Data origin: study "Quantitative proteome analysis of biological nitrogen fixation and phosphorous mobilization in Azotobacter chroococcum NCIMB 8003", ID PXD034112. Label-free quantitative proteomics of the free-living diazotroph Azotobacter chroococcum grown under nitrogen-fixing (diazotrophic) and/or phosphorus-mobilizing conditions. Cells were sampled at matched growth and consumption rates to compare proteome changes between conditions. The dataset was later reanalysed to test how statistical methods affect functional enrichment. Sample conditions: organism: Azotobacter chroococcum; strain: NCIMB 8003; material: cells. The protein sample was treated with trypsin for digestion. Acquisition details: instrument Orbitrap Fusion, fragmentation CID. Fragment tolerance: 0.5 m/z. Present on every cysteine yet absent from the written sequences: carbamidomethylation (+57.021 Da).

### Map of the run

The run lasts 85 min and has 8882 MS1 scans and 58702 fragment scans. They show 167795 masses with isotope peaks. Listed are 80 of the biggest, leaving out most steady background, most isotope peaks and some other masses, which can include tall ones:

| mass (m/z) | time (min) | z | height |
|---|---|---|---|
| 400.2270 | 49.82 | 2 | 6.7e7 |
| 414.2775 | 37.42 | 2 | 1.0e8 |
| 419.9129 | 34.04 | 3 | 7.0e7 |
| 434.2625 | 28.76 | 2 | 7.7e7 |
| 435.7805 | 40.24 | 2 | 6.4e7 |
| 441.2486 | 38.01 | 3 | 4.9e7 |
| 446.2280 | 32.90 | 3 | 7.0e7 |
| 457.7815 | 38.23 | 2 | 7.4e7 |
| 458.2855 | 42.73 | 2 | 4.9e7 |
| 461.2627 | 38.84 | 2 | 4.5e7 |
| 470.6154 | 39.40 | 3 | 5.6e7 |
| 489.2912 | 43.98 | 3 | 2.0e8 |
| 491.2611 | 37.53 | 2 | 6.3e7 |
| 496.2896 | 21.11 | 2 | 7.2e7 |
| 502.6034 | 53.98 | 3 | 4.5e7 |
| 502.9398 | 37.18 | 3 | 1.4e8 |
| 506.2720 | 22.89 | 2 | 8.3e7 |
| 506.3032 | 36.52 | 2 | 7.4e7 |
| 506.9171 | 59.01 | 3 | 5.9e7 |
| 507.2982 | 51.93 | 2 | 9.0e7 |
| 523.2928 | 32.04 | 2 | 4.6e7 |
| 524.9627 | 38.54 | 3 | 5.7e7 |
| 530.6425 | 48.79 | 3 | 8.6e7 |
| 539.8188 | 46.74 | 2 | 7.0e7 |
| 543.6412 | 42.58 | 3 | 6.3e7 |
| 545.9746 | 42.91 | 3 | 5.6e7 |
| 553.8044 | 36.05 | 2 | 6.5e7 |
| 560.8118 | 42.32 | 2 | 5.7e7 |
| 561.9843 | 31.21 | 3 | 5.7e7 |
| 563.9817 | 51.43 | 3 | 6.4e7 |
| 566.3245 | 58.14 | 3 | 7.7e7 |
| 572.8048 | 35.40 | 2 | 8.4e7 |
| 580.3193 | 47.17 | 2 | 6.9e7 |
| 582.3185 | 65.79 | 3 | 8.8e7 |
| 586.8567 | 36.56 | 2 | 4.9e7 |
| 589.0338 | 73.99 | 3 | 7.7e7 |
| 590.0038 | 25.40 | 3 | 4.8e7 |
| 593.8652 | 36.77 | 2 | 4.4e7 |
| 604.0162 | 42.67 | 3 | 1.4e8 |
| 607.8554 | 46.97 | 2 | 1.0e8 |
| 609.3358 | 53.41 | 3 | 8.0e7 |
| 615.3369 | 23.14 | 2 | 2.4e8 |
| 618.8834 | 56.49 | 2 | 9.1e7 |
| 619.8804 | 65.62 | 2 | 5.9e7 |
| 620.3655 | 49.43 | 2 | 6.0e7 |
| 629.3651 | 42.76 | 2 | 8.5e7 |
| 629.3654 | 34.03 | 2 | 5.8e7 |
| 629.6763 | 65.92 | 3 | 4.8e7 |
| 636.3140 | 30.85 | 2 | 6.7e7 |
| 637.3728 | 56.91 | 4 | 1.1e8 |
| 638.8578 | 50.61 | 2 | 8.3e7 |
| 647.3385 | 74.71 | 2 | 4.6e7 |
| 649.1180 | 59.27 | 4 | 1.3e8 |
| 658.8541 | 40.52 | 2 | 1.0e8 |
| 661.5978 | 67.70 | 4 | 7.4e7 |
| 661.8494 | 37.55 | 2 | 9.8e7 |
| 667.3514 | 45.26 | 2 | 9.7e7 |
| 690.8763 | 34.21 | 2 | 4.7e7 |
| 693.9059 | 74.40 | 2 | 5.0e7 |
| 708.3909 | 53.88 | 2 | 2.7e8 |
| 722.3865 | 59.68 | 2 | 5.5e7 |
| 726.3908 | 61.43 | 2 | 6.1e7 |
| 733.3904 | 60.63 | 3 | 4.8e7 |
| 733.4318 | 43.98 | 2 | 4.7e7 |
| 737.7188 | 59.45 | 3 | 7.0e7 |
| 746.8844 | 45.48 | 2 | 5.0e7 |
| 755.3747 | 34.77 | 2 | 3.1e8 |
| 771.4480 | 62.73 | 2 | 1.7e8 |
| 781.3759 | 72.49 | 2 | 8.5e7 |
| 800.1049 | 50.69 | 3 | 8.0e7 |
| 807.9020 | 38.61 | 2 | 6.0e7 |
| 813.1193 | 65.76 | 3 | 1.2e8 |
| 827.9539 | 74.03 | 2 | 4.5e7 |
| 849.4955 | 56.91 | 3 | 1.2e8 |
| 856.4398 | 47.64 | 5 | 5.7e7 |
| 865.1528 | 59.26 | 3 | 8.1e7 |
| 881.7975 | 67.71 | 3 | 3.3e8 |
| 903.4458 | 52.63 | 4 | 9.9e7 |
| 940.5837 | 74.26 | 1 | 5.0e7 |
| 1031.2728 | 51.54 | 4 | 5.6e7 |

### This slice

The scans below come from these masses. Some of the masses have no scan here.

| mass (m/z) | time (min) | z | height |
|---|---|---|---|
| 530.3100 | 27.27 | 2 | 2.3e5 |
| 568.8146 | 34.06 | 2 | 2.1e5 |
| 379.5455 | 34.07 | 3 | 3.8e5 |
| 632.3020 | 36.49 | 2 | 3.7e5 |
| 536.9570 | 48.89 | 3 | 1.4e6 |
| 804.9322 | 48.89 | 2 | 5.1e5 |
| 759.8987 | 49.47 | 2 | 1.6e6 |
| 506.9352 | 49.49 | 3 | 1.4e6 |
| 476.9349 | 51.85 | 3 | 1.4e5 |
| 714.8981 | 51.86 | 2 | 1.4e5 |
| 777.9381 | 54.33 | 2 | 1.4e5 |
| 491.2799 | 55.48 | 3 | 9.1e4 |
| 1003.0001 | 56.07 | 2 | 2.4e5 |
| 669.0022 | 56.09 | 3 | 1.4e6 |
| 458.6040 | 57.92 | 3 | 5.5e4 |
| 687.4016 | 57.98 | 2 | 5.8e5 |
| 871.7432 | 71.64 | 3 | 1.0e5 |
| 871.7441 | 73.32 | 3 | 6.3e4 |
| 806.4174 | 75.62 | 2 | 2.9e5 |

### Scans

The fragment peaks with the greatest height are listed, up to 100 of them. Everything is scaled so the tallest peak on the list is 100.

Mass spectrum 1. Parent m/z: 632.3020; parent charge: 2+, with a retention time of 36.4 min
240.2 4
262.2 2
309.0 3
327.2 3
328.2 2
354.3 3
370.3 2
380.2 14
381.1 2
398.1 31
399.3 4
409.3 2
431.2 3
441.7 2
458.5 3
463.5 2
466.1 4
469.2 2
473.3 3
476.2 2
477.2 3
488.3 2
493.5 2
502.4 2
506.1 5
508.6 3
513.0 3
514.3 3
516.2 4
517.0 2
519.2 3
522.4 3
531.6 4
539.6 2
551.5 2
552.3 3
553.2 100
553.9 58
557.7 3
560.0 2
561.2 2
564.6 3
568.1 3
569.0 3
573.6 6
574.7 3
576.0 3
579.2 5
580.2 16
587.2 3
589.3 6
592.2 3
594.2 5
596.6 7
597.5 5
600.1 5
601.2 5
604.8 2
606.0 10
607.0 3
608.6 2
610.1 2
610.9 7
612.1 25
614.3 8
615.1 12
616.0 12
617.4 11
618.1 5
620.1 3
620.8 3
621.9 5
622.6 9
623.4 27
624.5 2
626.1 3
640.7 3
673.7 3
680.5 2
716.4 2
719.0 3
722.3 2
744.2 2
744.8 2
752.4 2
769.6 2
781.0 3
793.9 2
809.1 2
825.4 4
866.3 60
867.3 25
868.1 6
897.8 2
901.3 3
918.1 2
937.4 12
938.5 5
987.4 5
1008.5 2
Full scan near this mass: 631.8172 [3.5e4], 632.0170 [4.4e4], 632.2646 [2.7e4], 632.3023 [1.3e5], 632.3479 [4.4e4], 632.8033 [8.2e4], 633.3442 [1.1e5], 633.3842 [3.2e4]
Peak annotations:
y2 +SR: 262.2
y3 +F: 409.3
y4 +G: 466.1
y5 +C: 626.1
y7 +PE[Methyl]: 866.3
y8 +A: 937.4
y9 +A: 1008.5
y10++ +P: 553.2
b4: 327.2
b5 +A: 398.1
b5-H2O: 380.2
b6-H2O: 477.2
p-H2O++: 623.4
b5-H2O M+1: 381.1
b5 M+1: 399.3
y7 M+1: 867.3
y8 M+1: 938.5
Best match: GTPAAPE[Methyl]CGFSR - very likely, 90%

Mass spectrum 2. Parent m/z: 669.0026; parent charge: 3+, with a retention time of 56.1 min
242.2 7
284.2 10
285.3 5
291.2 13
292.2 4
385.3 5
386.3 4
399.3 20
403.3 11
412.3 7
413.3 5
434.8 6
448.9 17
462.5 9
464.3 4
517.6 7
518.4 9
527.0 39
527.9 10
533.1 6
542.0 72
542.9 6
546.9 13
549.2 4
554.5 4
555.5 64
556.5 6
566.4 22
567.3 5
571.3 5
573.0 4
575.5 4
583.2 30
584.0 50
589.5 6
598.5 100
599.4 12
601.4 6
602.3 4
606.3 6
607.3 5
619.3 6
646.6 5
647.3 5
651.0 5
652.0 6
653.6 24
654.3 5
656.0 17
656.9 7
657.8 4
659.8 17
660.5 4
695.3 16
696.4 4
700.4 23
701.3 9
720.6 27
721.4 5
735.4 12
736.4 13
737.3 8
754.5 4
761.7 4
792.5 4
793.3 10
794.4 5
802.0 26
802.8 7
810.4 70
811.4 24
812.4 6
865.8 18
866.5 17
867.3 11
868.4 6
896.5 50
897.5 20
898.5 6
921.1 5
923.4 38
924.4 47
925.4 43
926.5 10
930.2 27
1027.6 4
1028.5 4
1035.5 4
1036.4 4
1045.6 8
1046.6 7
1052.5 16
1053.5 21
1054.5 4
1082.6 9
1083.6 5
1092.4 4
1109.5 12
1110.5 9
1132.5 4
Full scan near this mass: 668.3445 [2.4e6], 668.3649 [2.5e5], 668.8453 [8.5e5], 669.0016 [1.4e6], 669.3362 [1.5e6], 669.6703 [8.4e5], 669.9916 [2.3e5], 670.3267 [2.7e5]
Peak annotations:
y3 +QQK: 403.3
y4 +Y: 566.4
y5 +E: 695.3
y6 +D: 810.4
y7 +L: 923.4
y7++: 462.5
y8 +W: 1109.5
y8++: 555.5
y10++ +PV: 653.6
b5: 571.3
b6 +E: 700.4
b7++ +P: 399.3
b8 +V: 896.5
b8++: 448.9
b9 +W: 1082.6
b9++: 542.0
b10++ +L: 598.5
b11++ +D: 656.0
b12++ +E: 720.6
b14++ +YQ: 865.8
b15++ +Q: 930.2
a2: 242.2
b13++ or y13-H2O++: 802.0
y4 M+1: 567.3
y5 M+1: 696.4
b6 M+1: 701.3
y6 M+1: 811.4
b8 M+1: 897.5
b9 M+1: 1083.6
y8 M+1: 1110.5
Best match: LRDDAEPVWLDEYQQK - near certain, 99%

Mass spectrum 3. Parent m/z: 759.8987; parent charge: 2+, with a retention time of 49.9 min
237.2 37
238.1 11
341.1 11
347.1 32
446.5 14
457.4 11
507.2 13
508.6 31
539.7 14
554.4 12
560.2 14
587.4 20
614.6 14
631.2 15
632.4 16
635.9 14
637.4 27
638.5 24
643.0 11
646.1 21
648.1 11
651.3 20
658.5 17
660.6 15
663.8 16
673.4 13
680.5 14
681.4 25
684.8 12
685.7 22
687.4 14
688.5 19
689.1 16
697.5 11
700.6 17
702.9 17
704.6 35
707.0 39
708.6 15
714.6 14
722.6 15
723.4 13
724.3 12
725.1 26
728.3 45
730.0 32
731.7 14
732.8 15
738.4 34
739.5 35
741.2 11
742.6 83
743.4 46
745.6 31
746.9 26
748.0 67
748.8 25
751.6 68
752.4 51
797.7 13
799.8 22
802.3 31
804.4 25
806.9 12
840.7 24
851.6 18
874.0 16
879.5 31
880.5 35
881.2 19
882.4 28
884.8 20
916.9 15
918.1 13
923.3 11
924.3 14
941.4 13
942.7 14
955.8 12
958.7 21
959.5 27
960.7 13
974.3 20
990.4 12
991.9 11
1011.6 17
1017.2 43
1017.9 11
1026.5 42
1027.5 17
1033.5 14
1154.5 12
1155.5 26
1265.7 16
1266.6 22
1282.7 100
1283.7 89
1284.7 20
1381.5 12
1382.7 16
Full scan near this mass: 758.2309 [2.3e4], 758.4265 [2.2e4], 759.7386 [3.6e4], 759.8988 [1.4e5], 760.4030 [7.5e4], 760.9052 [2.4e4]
Peak annotations:
y5: 637.4
y7 +LE: 879.5
y8 +F: 1026.5
y9 +Q: 1154.5
y10 +Q: 1282.7
b2 +HV: 237.2
b8: 1011.6
y10-NH3: 1265.7
y8 M+1: 1027.5
y10 M+1: 1283.7
Best match: HVQQFLEEGYLR - near certain, 99%

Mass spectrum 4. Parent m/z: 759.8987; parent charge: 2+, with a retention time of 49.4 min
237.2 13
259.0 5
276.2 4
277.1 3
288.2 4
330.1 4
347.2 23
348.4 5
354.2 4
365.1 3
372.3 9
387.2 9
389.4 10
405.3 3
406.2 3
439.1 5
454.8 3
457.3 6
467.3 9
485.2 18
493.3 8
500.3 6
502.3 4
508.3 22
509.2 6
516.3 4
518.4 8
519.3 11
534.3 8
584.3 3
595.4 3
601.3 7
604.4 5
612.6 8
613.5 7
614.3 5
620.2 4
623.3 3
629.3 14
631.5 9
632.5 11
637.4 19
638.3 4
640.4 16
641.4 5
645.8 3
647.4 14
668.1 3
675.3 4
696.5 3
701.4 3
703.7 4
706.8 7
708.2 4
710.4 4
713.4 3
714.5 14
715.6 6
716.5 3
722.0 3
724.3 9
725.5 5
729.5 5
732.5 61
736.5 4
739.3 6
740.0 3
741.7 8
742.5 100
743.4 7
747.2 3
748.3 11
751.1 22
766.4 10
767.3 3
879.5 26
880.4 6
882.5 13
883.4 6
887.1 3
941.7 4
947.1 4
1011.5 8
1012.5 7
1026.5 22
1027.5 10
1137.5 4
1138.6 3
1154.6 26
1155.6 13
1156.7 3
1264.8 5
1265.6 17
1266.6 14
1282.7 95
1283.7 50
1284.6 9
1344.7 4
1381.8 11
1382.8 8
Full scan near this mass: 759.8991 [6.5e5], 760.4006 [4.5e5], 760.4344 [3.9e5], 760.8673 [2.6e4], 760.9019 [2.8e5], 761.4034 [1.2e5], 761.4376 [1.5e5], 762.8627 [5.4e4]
Same precursor as scan 3. The peaks in common include that scan's b2, b8, y5, y7, y8, y9 and y10.
Peak annotations:
y2 +LR: 288.2
y4 +GY: 508.3
y5 +E: 637.4
y6 +E: 766.4
y7 +L: 879.5
y8 +F: 1026.5
y9 +Q: 1154.6
y10 +Q: 1282.7
y11 +V: 1381.8
b2 +HV: 237.2
b4 +QQ: 493.3
b5 +F: 640.4
b7 +LE: 882.5
b8 +E: 1011.5
b11 +GYL: 1344.7
y10-NH3: 1265.6
b3-H2O: 347.2
b5-NH3: 623.3
b6-NH3: 736.5
p-H2O++: 751.1
y4 M+1: 509.2
y5 M+1: 638.3
b5 M+1: 641.4
y6 M+1: 767.3
y7 M+1: 880.4
b7 M+1: 883.4
y8 M+1: 1027.5
y9 M+1: 1155.6
y10-NH3 M+1: 1266.6
y10 M+1: 1283.7
y11 M+1: 1382.8
Best match: HVQQFLEEGYLR - near certain, 99%

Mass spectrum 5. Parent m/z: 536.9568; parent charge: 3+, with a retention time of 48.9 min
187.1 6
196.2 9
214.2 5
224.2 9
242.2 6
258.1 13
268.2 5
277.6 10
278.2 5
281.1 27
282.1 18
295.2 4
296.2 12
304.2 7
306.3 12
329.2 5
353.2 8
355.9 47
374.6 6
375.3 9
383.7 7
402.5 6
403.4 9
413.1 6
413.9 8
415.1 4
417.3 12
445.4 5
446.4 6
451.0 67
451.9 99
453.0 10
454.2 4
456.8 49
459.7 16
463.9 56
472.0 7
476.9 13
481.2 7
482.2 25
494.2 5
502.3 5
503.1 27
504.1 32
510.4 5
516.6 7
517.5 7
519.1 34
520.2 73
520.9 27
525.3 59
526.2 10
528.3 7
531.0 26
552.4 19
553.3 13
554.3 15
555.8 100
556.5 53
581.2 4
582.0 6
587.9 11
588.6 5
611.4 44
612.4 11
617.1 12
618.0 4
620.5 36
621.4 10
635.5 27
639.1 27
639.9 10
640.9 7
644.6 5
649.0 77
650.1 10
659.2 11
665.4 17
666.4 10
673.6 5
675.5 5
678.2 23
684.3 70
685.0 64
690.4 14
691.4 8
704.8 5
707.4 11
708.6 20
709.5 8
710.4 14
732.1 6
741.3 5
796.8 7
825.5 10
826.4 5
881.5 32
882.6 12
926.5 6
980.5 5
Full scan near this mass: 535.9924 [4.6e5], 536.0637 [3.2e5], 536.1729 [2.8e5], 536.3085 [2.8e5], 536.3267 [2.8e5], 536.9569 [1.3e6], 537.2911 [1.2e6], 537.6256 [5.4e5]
Peak annotations:
y2 +ER: 304.2
y3 +I: 417.3
y4 +H: 554.3
y4++: 277.6
y5 +G: 611.4
y5++: 306.3
y6 +V: 710.4
y6++: 355.9
y7 +D: 825.5
y8 +T: 926.5
y8++: 463.9
y9++ +L: 520.2
y10++ +A: 555.8
y11++ +E: 620.5
y12++ +G: 649.0
y13++ +A: 684.3
y13+++: 456.8
b2 +QL: 242.2
b2-H2O: 224.2
b3-H2O: 295.2
b3-NH3: 296.2
b4-NH3: 353.2
b5-NH3: 482.2
b7-H2O: 665.4
b12-H2O++: 587.9
a2: 214.2
p-H2O+++: 531.0
y5 M+1: 612.4
y7 M+1: 826.4
Best match: QLAGEALTDVGHIER - near certain, 99%

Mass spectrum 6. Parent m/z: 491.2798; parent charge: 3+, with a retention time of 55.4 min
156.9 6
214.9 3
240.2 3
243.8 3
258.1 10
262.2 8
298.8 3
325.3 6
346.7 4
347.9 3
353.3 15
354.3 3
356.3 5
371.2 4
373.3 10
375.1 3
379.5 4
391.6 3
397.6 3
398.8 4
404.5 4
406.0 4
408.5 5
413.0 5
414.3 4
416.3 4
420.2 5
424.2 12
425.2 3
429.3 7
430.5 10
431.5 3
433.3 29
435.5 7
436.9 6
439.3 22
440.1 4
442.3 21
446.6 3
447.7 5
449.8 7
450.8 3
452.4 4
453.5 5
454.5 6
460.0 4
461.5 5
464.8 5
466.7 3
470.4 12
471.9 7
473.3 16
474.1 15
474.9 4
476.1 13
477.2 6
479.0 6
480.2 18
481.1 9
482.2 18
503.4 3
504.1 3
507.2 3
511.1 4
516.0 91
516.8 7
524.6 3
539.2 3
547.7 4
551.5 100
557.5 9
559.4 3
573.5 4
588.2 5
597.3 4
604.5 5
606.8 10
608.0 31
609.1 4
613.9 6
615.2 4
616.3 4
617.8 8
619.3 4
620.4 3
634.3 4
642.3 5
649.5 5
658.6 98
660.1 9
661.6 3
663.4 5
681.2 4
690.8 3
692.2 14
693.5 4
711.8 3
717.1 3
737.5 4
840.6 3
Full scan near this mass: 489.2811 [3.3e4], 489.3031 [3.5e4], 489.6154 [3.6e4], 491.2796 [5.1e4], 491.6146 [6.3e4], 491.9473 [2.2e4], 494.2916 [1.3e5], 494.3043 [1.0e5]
Peak annotations:
y4: 559.4
y6++ +SV: 373.3
y9++ +GID: 516.0
y10++ +A: 551.5
y11++ +L: 608.0
y12+++ +T: 439.3
b3 +GVT: 258.1
b5 +LA: 442.3
b4-H2O: 353.3
b5-H2O: 424.2
y5 or y12++: 658.6
b4-H2O M+1: 354.3
b5-H2O M+1: 425.2
Best match: GVTLAGIDSVMRPR - near certain, 98%

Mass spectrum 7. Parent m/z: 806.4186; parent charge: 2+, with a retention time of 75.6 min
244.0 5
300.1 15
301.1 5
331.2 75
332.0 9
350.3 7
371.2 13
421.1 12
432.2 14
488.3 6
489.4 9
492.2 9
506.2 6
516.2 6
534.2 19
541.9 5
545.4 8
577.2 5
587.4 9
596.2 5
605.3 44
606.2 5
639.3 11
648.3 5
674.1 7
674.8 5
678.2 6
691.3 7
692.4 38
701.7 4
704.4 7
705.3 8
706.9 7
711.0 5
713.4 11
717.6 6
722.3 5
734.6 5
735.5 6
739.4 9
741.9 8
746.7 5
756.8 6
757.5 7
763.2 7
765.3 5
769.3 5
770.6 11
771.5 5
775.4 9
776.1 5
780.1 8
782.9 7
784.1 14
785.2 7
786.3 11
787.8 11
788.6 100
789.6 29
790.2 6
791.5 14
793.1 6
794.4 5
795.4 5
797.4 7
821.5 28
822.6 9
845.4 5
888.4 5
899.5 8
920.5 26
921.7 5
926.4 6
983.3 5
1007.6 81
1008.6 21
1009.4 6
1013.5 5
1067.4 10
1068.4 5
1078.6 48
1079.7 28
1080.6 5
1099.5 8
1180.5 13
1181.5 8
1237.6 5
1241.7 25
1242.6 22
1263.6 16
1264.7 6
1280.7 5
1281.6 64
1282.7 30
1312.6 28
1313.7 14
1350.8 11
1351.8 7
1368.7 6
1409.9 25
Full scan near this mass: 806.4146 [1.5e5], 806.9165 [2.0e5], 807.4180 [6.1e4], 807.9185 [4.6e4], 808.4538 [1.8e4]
Peak annotations:
y3 +SPK: 331.2
y4 +T: 432.2
y5 +L: 545.4
y6 +F: 692.4
y7 +E: 821.5
y8 +W: 1007.6
y9 +A: 1078.6
y10 +Y: 1241.7
y11 +A: 1312.6
y12++ +I: 713.4
b3 +DAI: 300.1
b4 +A: 371.2
b5 +Y: 534.2
b6 +A: 605.3
b7 +W: 791.5
b8 +E: 920.5
b9 +F: 1067.4
b10 +L: 1180.5
b11 +T: 1281.6
b12 +S: 1368.7
b6-H2O: 587.4
b11-H2O: 1263.6
a5: 506.2
b6 M+1: 606.2
y7 M+1: 822.6
y8 M+1: 1008.6
b9 M+1: 1068.4
y9 M+1: 1079.7
b10 M+1: 1181.5
y10 M+1: 1242.6
b11-H2O M+1: 1264.7
b11 M+1: 1282.7
y11 M+1: 1313.7
Best match: DAIAYAWEFLTSPK - near certain, 99%

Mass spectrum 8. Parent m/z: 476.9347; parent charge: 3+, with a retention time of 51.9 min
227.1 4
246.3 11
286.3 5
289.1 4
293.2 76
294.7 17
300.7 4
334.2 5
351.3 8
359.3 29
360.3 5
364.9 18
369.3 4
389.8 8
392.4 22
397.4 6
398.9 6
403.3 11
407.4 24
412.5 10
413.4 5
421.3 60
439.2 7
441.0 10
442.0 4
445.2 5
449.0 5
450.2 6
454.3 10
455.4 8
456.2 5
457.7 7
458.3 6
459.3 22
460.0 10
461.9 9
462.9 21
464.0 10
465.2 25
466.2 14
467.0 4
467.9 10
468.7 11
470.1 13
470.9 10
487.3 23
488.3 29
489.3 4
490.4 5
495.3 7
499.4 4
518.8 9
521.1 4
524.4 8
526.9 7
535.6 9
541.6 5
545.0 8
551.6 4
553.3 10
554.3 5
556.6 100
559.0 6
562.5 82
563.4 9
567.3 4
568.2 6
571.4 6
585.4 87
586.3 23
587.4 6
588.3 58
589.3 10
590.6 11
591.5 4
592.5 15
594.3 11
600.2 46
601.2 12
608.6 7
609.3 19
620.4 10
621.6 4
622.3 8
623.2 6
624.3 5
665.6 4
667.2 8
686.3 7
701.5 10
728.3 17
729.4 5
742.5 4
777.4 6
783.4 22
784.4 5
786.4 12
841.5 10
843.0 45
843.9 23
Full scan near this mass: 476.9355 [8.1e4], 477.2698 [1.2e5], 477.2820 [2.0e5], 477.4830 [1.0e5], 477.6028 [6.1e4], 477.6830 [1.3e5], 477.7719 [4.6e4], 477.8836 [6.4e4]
Peak annotations:
y2 +AR: 246.3
y3 +L: 359.3
y4 +Q: 487.3
y5 +T: 588.3
y5++: 294.7
y6 +I: 701.5
y6++: 351.3
b5: 600.2
b6 +Q: 728.3
b6++: 364.9
b7 +I: 841.5
b7++: 421.3
b8-H2O++: 462.9
b10++ or y10-H2O++: 592.5
y3 M+1: 360.3
y5 M+1: 589.3
b5 M+1: 601.2
b6 M+1: 729.4
Best match: ARAWDQITQLAR - near certain, 99%

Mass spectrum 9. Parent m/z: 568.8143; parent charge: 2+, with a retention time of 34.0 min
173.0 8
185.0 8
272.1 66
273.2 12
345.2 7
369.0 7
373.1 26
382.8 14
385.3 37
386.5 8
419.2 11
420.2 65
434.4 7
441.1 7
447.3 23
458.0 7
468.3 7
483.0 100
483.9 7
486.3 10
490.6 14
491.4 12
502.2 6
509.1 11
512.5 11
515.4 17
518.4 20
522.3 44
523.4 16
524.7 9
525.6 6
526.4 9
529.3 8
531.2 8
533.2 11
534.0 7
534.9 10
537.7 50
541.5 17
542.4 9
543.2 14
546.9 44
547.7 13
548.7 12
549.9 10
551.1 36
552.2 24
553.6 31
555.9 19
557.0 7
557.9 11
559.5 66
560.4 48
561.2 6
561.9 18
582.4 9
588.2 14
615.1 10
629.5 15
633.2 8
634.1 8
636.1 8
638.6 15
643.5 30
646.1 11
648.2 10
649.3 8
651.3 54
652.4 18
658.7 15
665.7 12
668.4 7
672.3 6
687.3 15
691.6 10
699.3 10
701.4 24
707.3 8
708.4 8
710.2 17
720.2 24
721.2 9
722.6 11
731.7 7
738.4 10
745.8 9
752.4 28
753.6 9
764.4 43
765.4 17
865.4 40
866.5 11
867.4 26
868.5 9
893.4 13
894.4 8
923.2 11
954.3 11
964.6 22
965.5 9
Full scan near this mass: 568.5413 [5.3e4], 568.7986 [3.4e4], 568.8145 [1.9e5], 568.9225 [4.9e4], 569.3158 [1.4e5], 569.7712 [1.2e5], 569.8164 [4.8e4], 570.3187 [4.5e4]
Peak annotations:
y2 +PR: 272.1
y3 +L: 385.3
y4 +H: 522.3
y5 +E: 651.3
y6 +L: 764.4
y6++: 382.8
y7 +E: 893.4
y7++: 447.3
y8 +A: 964.6
y8++: 483.0
y9++ +A: 518.4
b2 +TA: 173.0
b4 +AE: 373.1
b7 +LEH: 752.4
b8 +L: 865.4
b5-H2O: 468.3
a4: 345.2
p-H2O++: 559.5
y3 M+1: 386.5
y4 M+1: 523.4
y5 M+1: 652.4
b7 M+1: 753.6
y6 M+1: 765.4
b8 M+1: 866.5
y7 M+1: 894.4
y8 M+1: 965.5
Best match: TAAELEHLPR - near certain, 99%

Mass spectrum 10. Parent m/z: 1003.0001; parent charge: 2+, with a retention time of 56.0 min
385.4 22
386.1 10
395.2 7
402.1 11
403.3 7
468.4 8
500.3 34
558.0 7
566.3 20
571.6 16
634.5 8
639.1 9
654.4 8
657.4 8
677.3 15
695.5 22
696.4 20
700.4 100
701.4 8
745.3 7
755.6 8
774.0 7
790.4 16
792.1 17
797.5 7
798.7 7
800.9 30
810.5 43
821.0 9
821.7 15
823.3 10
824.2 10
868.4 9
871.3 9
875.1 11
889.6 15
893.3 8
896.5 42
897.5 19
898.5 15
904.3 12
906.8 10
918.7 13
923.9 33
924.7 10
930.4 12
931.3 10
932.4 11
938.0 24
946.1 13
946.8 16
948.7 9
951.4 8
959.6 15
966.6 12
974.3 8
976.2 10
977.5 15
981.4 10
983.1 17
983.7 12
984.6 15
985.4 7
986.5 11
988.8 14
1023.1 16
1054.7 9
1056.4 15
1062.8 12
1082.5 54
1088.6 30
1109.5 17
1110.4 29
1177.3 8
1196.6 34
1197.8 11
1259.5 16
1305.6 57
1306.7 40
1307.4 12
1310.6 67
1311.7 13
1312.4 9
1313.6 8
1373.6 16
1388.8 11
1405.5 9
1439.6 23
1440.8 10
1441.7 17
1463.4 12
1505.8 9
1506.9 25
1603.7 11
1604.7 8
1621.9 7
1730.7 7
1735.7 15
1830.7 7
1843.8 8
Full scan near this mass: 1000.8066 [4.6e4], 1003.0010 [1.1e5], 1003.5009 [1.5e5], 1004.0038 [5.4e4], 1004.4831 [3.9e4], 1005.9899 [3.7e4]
The same neutral mass as scan 2, at another charge and at about the same time. Shared peaks include that scan's b5, b6, b8, b9, y4, y5, y6 and y8.
Peak annotations:
y4: 566.3
y5 +E: 695.5
y6 +D: 810.5
y8 +WL: 1109.5
y10 +PV: 1305.6
y12 +AE: 1505.8
y14 +DD: 1735.7
b4: 500.3
b5 +A: 571.6
b6 +E: 700.4
b7 +P: 797.5
b8 +V: 896.5
b9 +W: 1082.5
b11 +LD: 1310.6
b12 +E: 1439.6
b14 +YQ: 1730.7
y3-NH3: 386.1
y5-H2O: 677.3
y14++ or a8: 868.4
b6 M+1: 701.4
b8 M+1: 897.5
y10 M+1: 1306.7
b11 M+1: 1311.7
Best match: LRDDAEPVWLDEYQQK - near certain, 99%

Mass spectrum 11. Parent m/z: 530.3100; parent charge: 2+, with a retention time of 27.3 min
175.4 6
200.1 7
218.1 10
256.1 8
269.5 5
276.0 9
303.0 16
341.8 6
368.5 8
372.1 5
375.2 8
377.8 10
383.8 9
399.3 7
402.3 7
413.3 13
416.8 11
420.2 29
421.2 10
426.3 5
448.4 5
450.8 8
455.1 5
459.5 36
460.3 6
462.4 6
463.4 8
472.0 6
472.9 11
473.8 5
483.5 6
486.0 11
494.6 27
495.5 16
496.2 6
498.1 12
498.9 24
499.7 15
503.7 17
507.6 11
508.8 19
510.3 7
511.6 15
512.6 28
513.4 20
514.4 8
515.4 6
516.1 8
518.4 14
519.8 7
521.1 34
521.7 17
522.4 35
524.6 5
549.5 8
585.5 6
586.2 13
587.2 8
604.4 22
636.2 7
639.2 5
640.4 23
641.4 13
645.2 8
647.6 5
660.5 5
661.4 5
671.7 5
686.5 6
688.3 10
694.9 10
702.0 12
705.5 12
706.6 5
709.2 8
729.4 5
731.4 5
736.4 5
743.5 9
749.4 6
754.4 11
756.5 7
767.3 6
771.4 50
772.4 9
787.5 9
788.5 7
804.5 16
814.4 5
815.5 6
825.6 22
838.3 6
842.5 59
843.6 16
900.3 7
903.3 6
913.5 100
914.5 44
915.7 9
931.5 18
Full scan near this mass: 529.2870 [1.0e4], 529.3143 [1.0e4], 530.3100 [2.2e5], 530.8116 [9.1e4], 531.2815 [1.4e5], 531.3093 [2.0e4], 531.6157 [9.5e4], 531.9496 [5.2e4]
Peak annotations:
y2 +AK: 218.1
y4 +MA: 420.2
y6 +RE: 705.5
y7 +V: 804.5
y8++ +L: 459.5
b3 +AAL: 256.1
b6 +VRE: 640.4
b7 +M: 771.4
b8 +A: 842.5
b9 +A: 913.5
y2-H2O: 200.1
y6-NH3: 688.3
b7-NH3: 754.4
p-H2O++: 521.1
y4 M+1: 421.2
y6 M+1: 706.6
b7 M+1: 772.4
b8 M+1: 843.6
b9 M+1: 914.5
Best match: AALVREMAAK - near certain, 99%

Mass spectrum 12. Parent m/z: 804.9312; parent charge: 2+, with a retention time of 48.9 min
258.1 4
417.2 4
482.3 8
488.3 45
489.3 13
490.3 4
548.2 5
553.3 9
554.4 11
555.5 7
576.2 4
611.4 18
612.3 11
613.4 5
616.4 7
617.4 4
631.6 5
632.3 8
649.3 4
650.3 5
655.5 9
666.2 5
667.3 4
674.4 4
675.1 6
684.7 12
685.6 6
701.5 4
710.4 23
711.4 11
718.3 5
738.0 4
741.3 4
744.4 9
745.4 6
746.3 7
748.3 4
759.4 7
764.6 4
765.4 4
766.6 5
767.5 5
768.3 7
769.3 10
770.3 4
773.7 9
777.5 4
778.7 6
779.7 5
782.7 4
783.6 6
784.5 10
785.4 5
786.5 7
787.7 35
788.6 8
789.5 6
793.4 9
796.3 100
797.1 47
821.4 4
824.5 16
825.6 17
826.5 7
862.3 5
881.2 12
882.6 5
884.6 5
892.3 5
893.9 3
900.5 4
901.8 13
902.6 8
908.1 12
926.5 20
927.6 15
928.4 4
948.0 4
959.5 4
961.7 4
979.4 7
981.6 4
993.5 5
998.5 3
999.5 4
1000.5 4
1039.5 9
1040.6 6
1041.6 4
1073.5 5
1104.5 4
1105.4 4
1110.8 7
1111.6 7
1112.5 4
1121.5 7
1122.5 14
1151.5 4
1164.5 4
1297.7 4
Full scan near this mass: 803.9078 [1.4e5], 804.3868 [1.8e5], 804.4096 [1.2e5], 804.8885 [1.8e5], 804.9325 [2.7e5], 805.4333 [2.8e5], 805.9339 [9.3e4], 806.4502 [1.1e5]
Same neutral mass as scan 5, at another charge and at about the same time. The peaks in common include that scan's y3, y4, y5, y6, y7, y8 and y13++.
Peak annotations:
y3 +IER: 417.2
y4 +H: 554.4
y5 +G: 611.4
y6 +V: 710.4
y7 +D: 825.6
y8 +T: 926.5
y9 +L: 1039.5
y13++: 684.7
b8: 784.5
b10 +DV: 998.5
b5-NH3: 482.3
b6-NH3: 553.3
b10-NH3: 981.6
p-H2O++: 796.3
y6 M+1: 711.4
b8 M+1: 785.4
y7 M+1: 826.5
y8 M+1: 927.6
y9 M+1: 1040.6
Best match: QLAGEALTDVGHIER - near certain, 99%

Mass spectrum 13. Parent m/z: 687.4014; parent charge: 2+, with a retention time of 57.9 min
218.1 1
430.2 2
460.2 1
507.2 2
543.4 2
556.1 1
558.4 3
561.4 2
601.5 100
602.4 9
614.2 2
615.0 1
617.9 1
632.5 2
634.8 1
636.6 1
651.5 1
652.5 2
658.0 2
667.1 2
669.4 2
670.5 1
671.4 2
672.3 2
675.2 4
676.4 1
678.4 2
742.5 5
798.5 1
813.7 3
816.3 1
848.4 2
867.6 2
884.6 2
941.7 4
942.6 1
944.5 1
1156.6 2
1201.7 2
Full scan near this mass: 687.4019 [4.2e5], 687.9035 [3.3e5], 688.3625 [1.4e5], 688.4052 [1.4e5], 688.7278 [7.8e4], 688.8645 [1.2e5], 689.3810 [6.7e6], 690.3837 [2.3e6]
Peak annotations:
y5: 558.4
y6 +I: 671.4
y7 +A: 742.5
y8 +A: 813.7
y9 +A: 884.6
y10 +G: 941.7
y12 +PY: 1201.7
y12++: 601.5
b6: 561.4
b12: 1156.6
y9-NH3: 867.6
a8: 675.2
y10 M+1: 942.6
Best match: TAPYGAAAIQVLAK - near certain, 99%

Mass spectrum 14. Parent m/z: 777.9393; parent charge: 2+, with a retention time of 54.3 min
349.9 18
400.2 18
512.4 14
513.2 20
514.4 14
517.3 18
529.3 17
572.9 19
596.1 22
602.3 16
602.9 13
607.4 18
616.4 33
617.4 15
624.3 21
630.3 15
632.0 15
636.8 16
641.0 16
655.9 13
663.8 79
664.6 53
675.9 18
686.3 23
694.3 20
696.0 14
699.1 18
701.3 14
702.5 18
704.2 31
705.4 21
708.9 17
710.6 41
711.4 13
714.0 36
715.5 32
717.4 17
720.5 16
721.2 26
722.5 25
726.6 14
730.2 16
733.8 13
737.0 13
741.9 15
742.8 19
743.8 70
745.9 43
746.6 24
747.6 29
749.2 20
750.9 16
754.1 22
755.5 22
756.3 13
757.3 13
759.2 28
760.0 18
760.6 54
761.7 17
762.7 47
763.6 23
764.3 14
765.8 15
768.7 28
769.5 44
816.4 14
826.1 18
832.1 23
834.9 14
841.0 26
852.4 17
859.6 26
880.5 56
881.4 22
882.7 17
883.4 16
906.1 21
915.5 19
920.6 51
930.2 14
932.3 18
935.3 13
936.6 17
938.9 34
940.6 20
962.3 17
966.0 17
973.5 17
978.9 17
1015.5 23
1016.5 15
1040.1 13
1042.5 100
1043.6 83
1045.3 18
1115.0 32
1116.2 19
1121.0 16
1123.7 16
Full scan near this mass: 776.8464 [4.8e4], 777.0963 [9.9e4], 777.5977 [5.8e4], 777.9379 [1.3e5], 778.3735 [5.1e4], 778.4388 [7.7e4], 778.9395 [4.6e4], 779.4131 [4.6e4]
Peak annotations:
y4: 529.3
y5 +S: 616.4
y7 +AE: 816.4
y9 +PE: 1042.5
y12++ +LGN: 663.8
b5: 513.2
y5 M+1: 617.4
y9 M+1: 1043.6
Best match: LDLGNPEAESILKR - likely, 70%

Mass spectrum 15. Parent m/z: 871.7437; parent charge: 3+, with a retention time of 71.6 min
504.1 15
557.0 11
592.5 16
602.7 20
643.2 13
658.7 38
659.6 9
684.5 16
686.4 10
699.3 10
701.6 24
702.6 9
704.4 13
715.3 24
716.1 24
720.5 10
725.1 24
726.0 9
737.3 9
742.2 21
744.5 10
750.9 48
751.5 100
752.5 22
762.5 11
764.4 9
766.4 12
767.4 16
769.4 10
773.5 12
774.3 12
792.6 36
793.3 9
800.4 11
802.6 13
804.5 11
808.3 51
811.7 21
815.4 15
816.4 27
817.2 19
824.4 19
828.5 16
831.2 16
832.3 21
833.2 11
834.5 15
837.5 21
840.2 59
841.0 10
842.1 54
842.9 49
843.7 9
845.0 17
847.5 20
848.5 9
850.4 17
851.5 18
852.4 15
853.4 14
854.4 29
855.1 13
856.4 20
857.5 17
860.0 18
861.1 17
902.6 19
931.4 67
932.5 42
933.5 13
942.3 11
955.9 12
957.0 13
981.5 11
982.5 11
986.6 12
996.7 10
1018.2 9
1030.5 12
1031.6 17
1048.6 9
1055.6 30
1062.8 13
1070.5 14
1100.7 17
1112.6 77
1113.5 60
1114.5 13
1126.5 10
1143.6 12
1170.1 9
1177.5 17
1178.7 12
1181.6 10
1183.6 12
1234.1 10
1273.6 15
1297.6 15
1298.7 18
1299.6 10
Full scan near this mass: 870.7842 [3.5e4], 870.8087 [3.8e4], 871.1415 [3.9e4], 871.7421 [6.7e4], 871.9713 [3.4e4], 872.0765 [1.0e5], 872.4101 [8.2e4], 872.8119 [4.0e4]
Peak annotations:
y6: 704.4
y9 +GGI: 931.4
y13++: 744.5
b9: 1055.6
b10 +A: 1126.5
b11 +F: 1273.6
b13++ +YM[Oxidation]: 792.6
b14++ +V: 842.1
b17++ +GGI: 955.9
b22++: 1234.1
y9 M+1: 932.5
Best match: GDYDHLPEQAFYM[Oxidation]VGGIDEAIEK - near certain, 99%

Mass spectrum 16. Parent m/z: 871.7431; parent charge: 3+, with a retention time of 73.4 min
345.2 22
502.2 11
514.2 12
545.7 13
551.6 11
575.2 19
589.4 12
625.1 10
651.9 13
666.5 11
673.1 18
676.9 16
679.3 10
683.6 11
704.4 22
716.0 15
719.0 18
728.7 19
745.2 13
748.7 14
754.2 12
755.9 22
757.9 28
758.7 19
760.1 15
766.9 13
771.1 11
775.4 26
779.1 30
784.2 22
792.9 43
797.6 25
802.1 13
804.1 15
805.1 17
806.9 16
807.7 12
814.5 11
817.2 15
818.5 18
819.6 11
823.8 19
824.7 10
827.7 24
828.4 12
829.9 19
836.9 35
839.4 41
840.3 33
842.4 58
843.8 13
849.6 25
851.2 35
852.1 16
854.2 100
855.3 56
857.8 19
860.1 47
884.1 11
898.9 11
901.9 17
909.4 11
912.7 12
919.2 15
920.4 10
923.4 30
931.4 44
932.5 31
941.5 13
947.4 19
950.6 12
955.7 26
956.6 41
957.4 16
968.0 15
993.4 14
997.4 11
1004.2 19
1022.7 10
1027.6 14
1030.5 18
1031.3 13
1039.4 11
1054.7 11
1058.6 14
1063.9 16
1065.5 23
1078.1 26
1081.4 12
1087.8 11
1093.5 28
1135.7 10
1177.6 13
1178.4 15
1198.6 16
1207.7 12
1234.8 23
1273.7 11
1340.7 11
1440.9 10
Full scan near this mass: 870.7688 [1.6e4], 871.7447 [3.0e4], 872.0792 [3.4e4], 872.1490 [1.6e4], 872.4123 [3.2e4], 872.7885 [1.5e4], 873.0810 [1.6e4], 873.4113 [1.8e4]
The same precursor as scan 15, but 2 min later. Recurring here: that scan's b11, b17++, y6 and y9.
Peak annotations:
y6: 704.4
y9 +GGI: 931.4
y10 +V: 1030.5
y11 +M[Oxidation]: 1177.6
y12 +Y: 1340.7
y15++ +QAF: 843.8
b11: 1273.7
b12++ +Y: 719.0
b16++: 898.9
b17++ +I: 955.7
y5 or y11++: 589.4
y9 M+1: 932.5
y10 M+1: 1031.3
Best match: GDYDHLPEQAFYM[Oxidation]VGGIDEAIEK - very likely, 90%

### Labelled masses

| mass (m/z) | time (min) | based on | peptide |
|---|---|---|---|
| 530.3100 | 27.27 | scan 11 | AALVREMAAK |
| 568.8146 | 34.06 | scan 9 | TAAELEHLPR |
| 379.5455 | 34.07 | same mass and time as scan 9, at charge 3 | TAAELEHLPR |
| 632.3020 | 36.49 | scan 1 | GTPAAPE[Methyl]CGFSR |
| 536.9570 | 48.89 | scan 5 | QLAGEALTDVGHIER |
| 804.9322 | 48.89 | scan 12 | QLAGEALTDVGHIER |
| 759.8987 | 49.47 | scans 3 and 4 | HVQQFLEEGYLR |
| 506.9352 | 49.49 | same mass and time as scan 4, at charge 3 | HVQQFLEEGYLR |
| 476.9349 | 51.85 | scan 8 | ARAWDQITQLAR |
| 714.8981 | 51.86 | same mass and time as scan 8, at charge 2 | ARAWDQITQLAR |
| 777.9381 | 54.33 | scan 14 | LDLGNPEAESILKR (uncertain) |
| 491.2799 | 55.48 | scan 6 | GVTLAGIDSVMRPR |
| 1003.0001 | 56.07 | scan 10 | LRDDAEPVWLDEYQQK |
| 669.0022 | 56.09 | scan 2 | LRDDAEPVWLDEYQQK |
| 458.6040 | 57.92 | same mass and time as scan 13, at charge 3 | TAPYGAAAIQVLAK |
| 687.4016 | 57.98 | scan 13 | TAPYGAAAIQVLAK |
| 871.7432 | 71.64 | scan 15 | GDYDHLPEQAFYM[Oxidation]VGGIDEAIEK |
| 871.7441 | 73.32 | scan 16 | GDYDHLPEQAFYM[Oxidation]VGGIDEAIEK |
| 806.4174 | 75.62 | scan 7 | DAIAYAWEFLTSPK |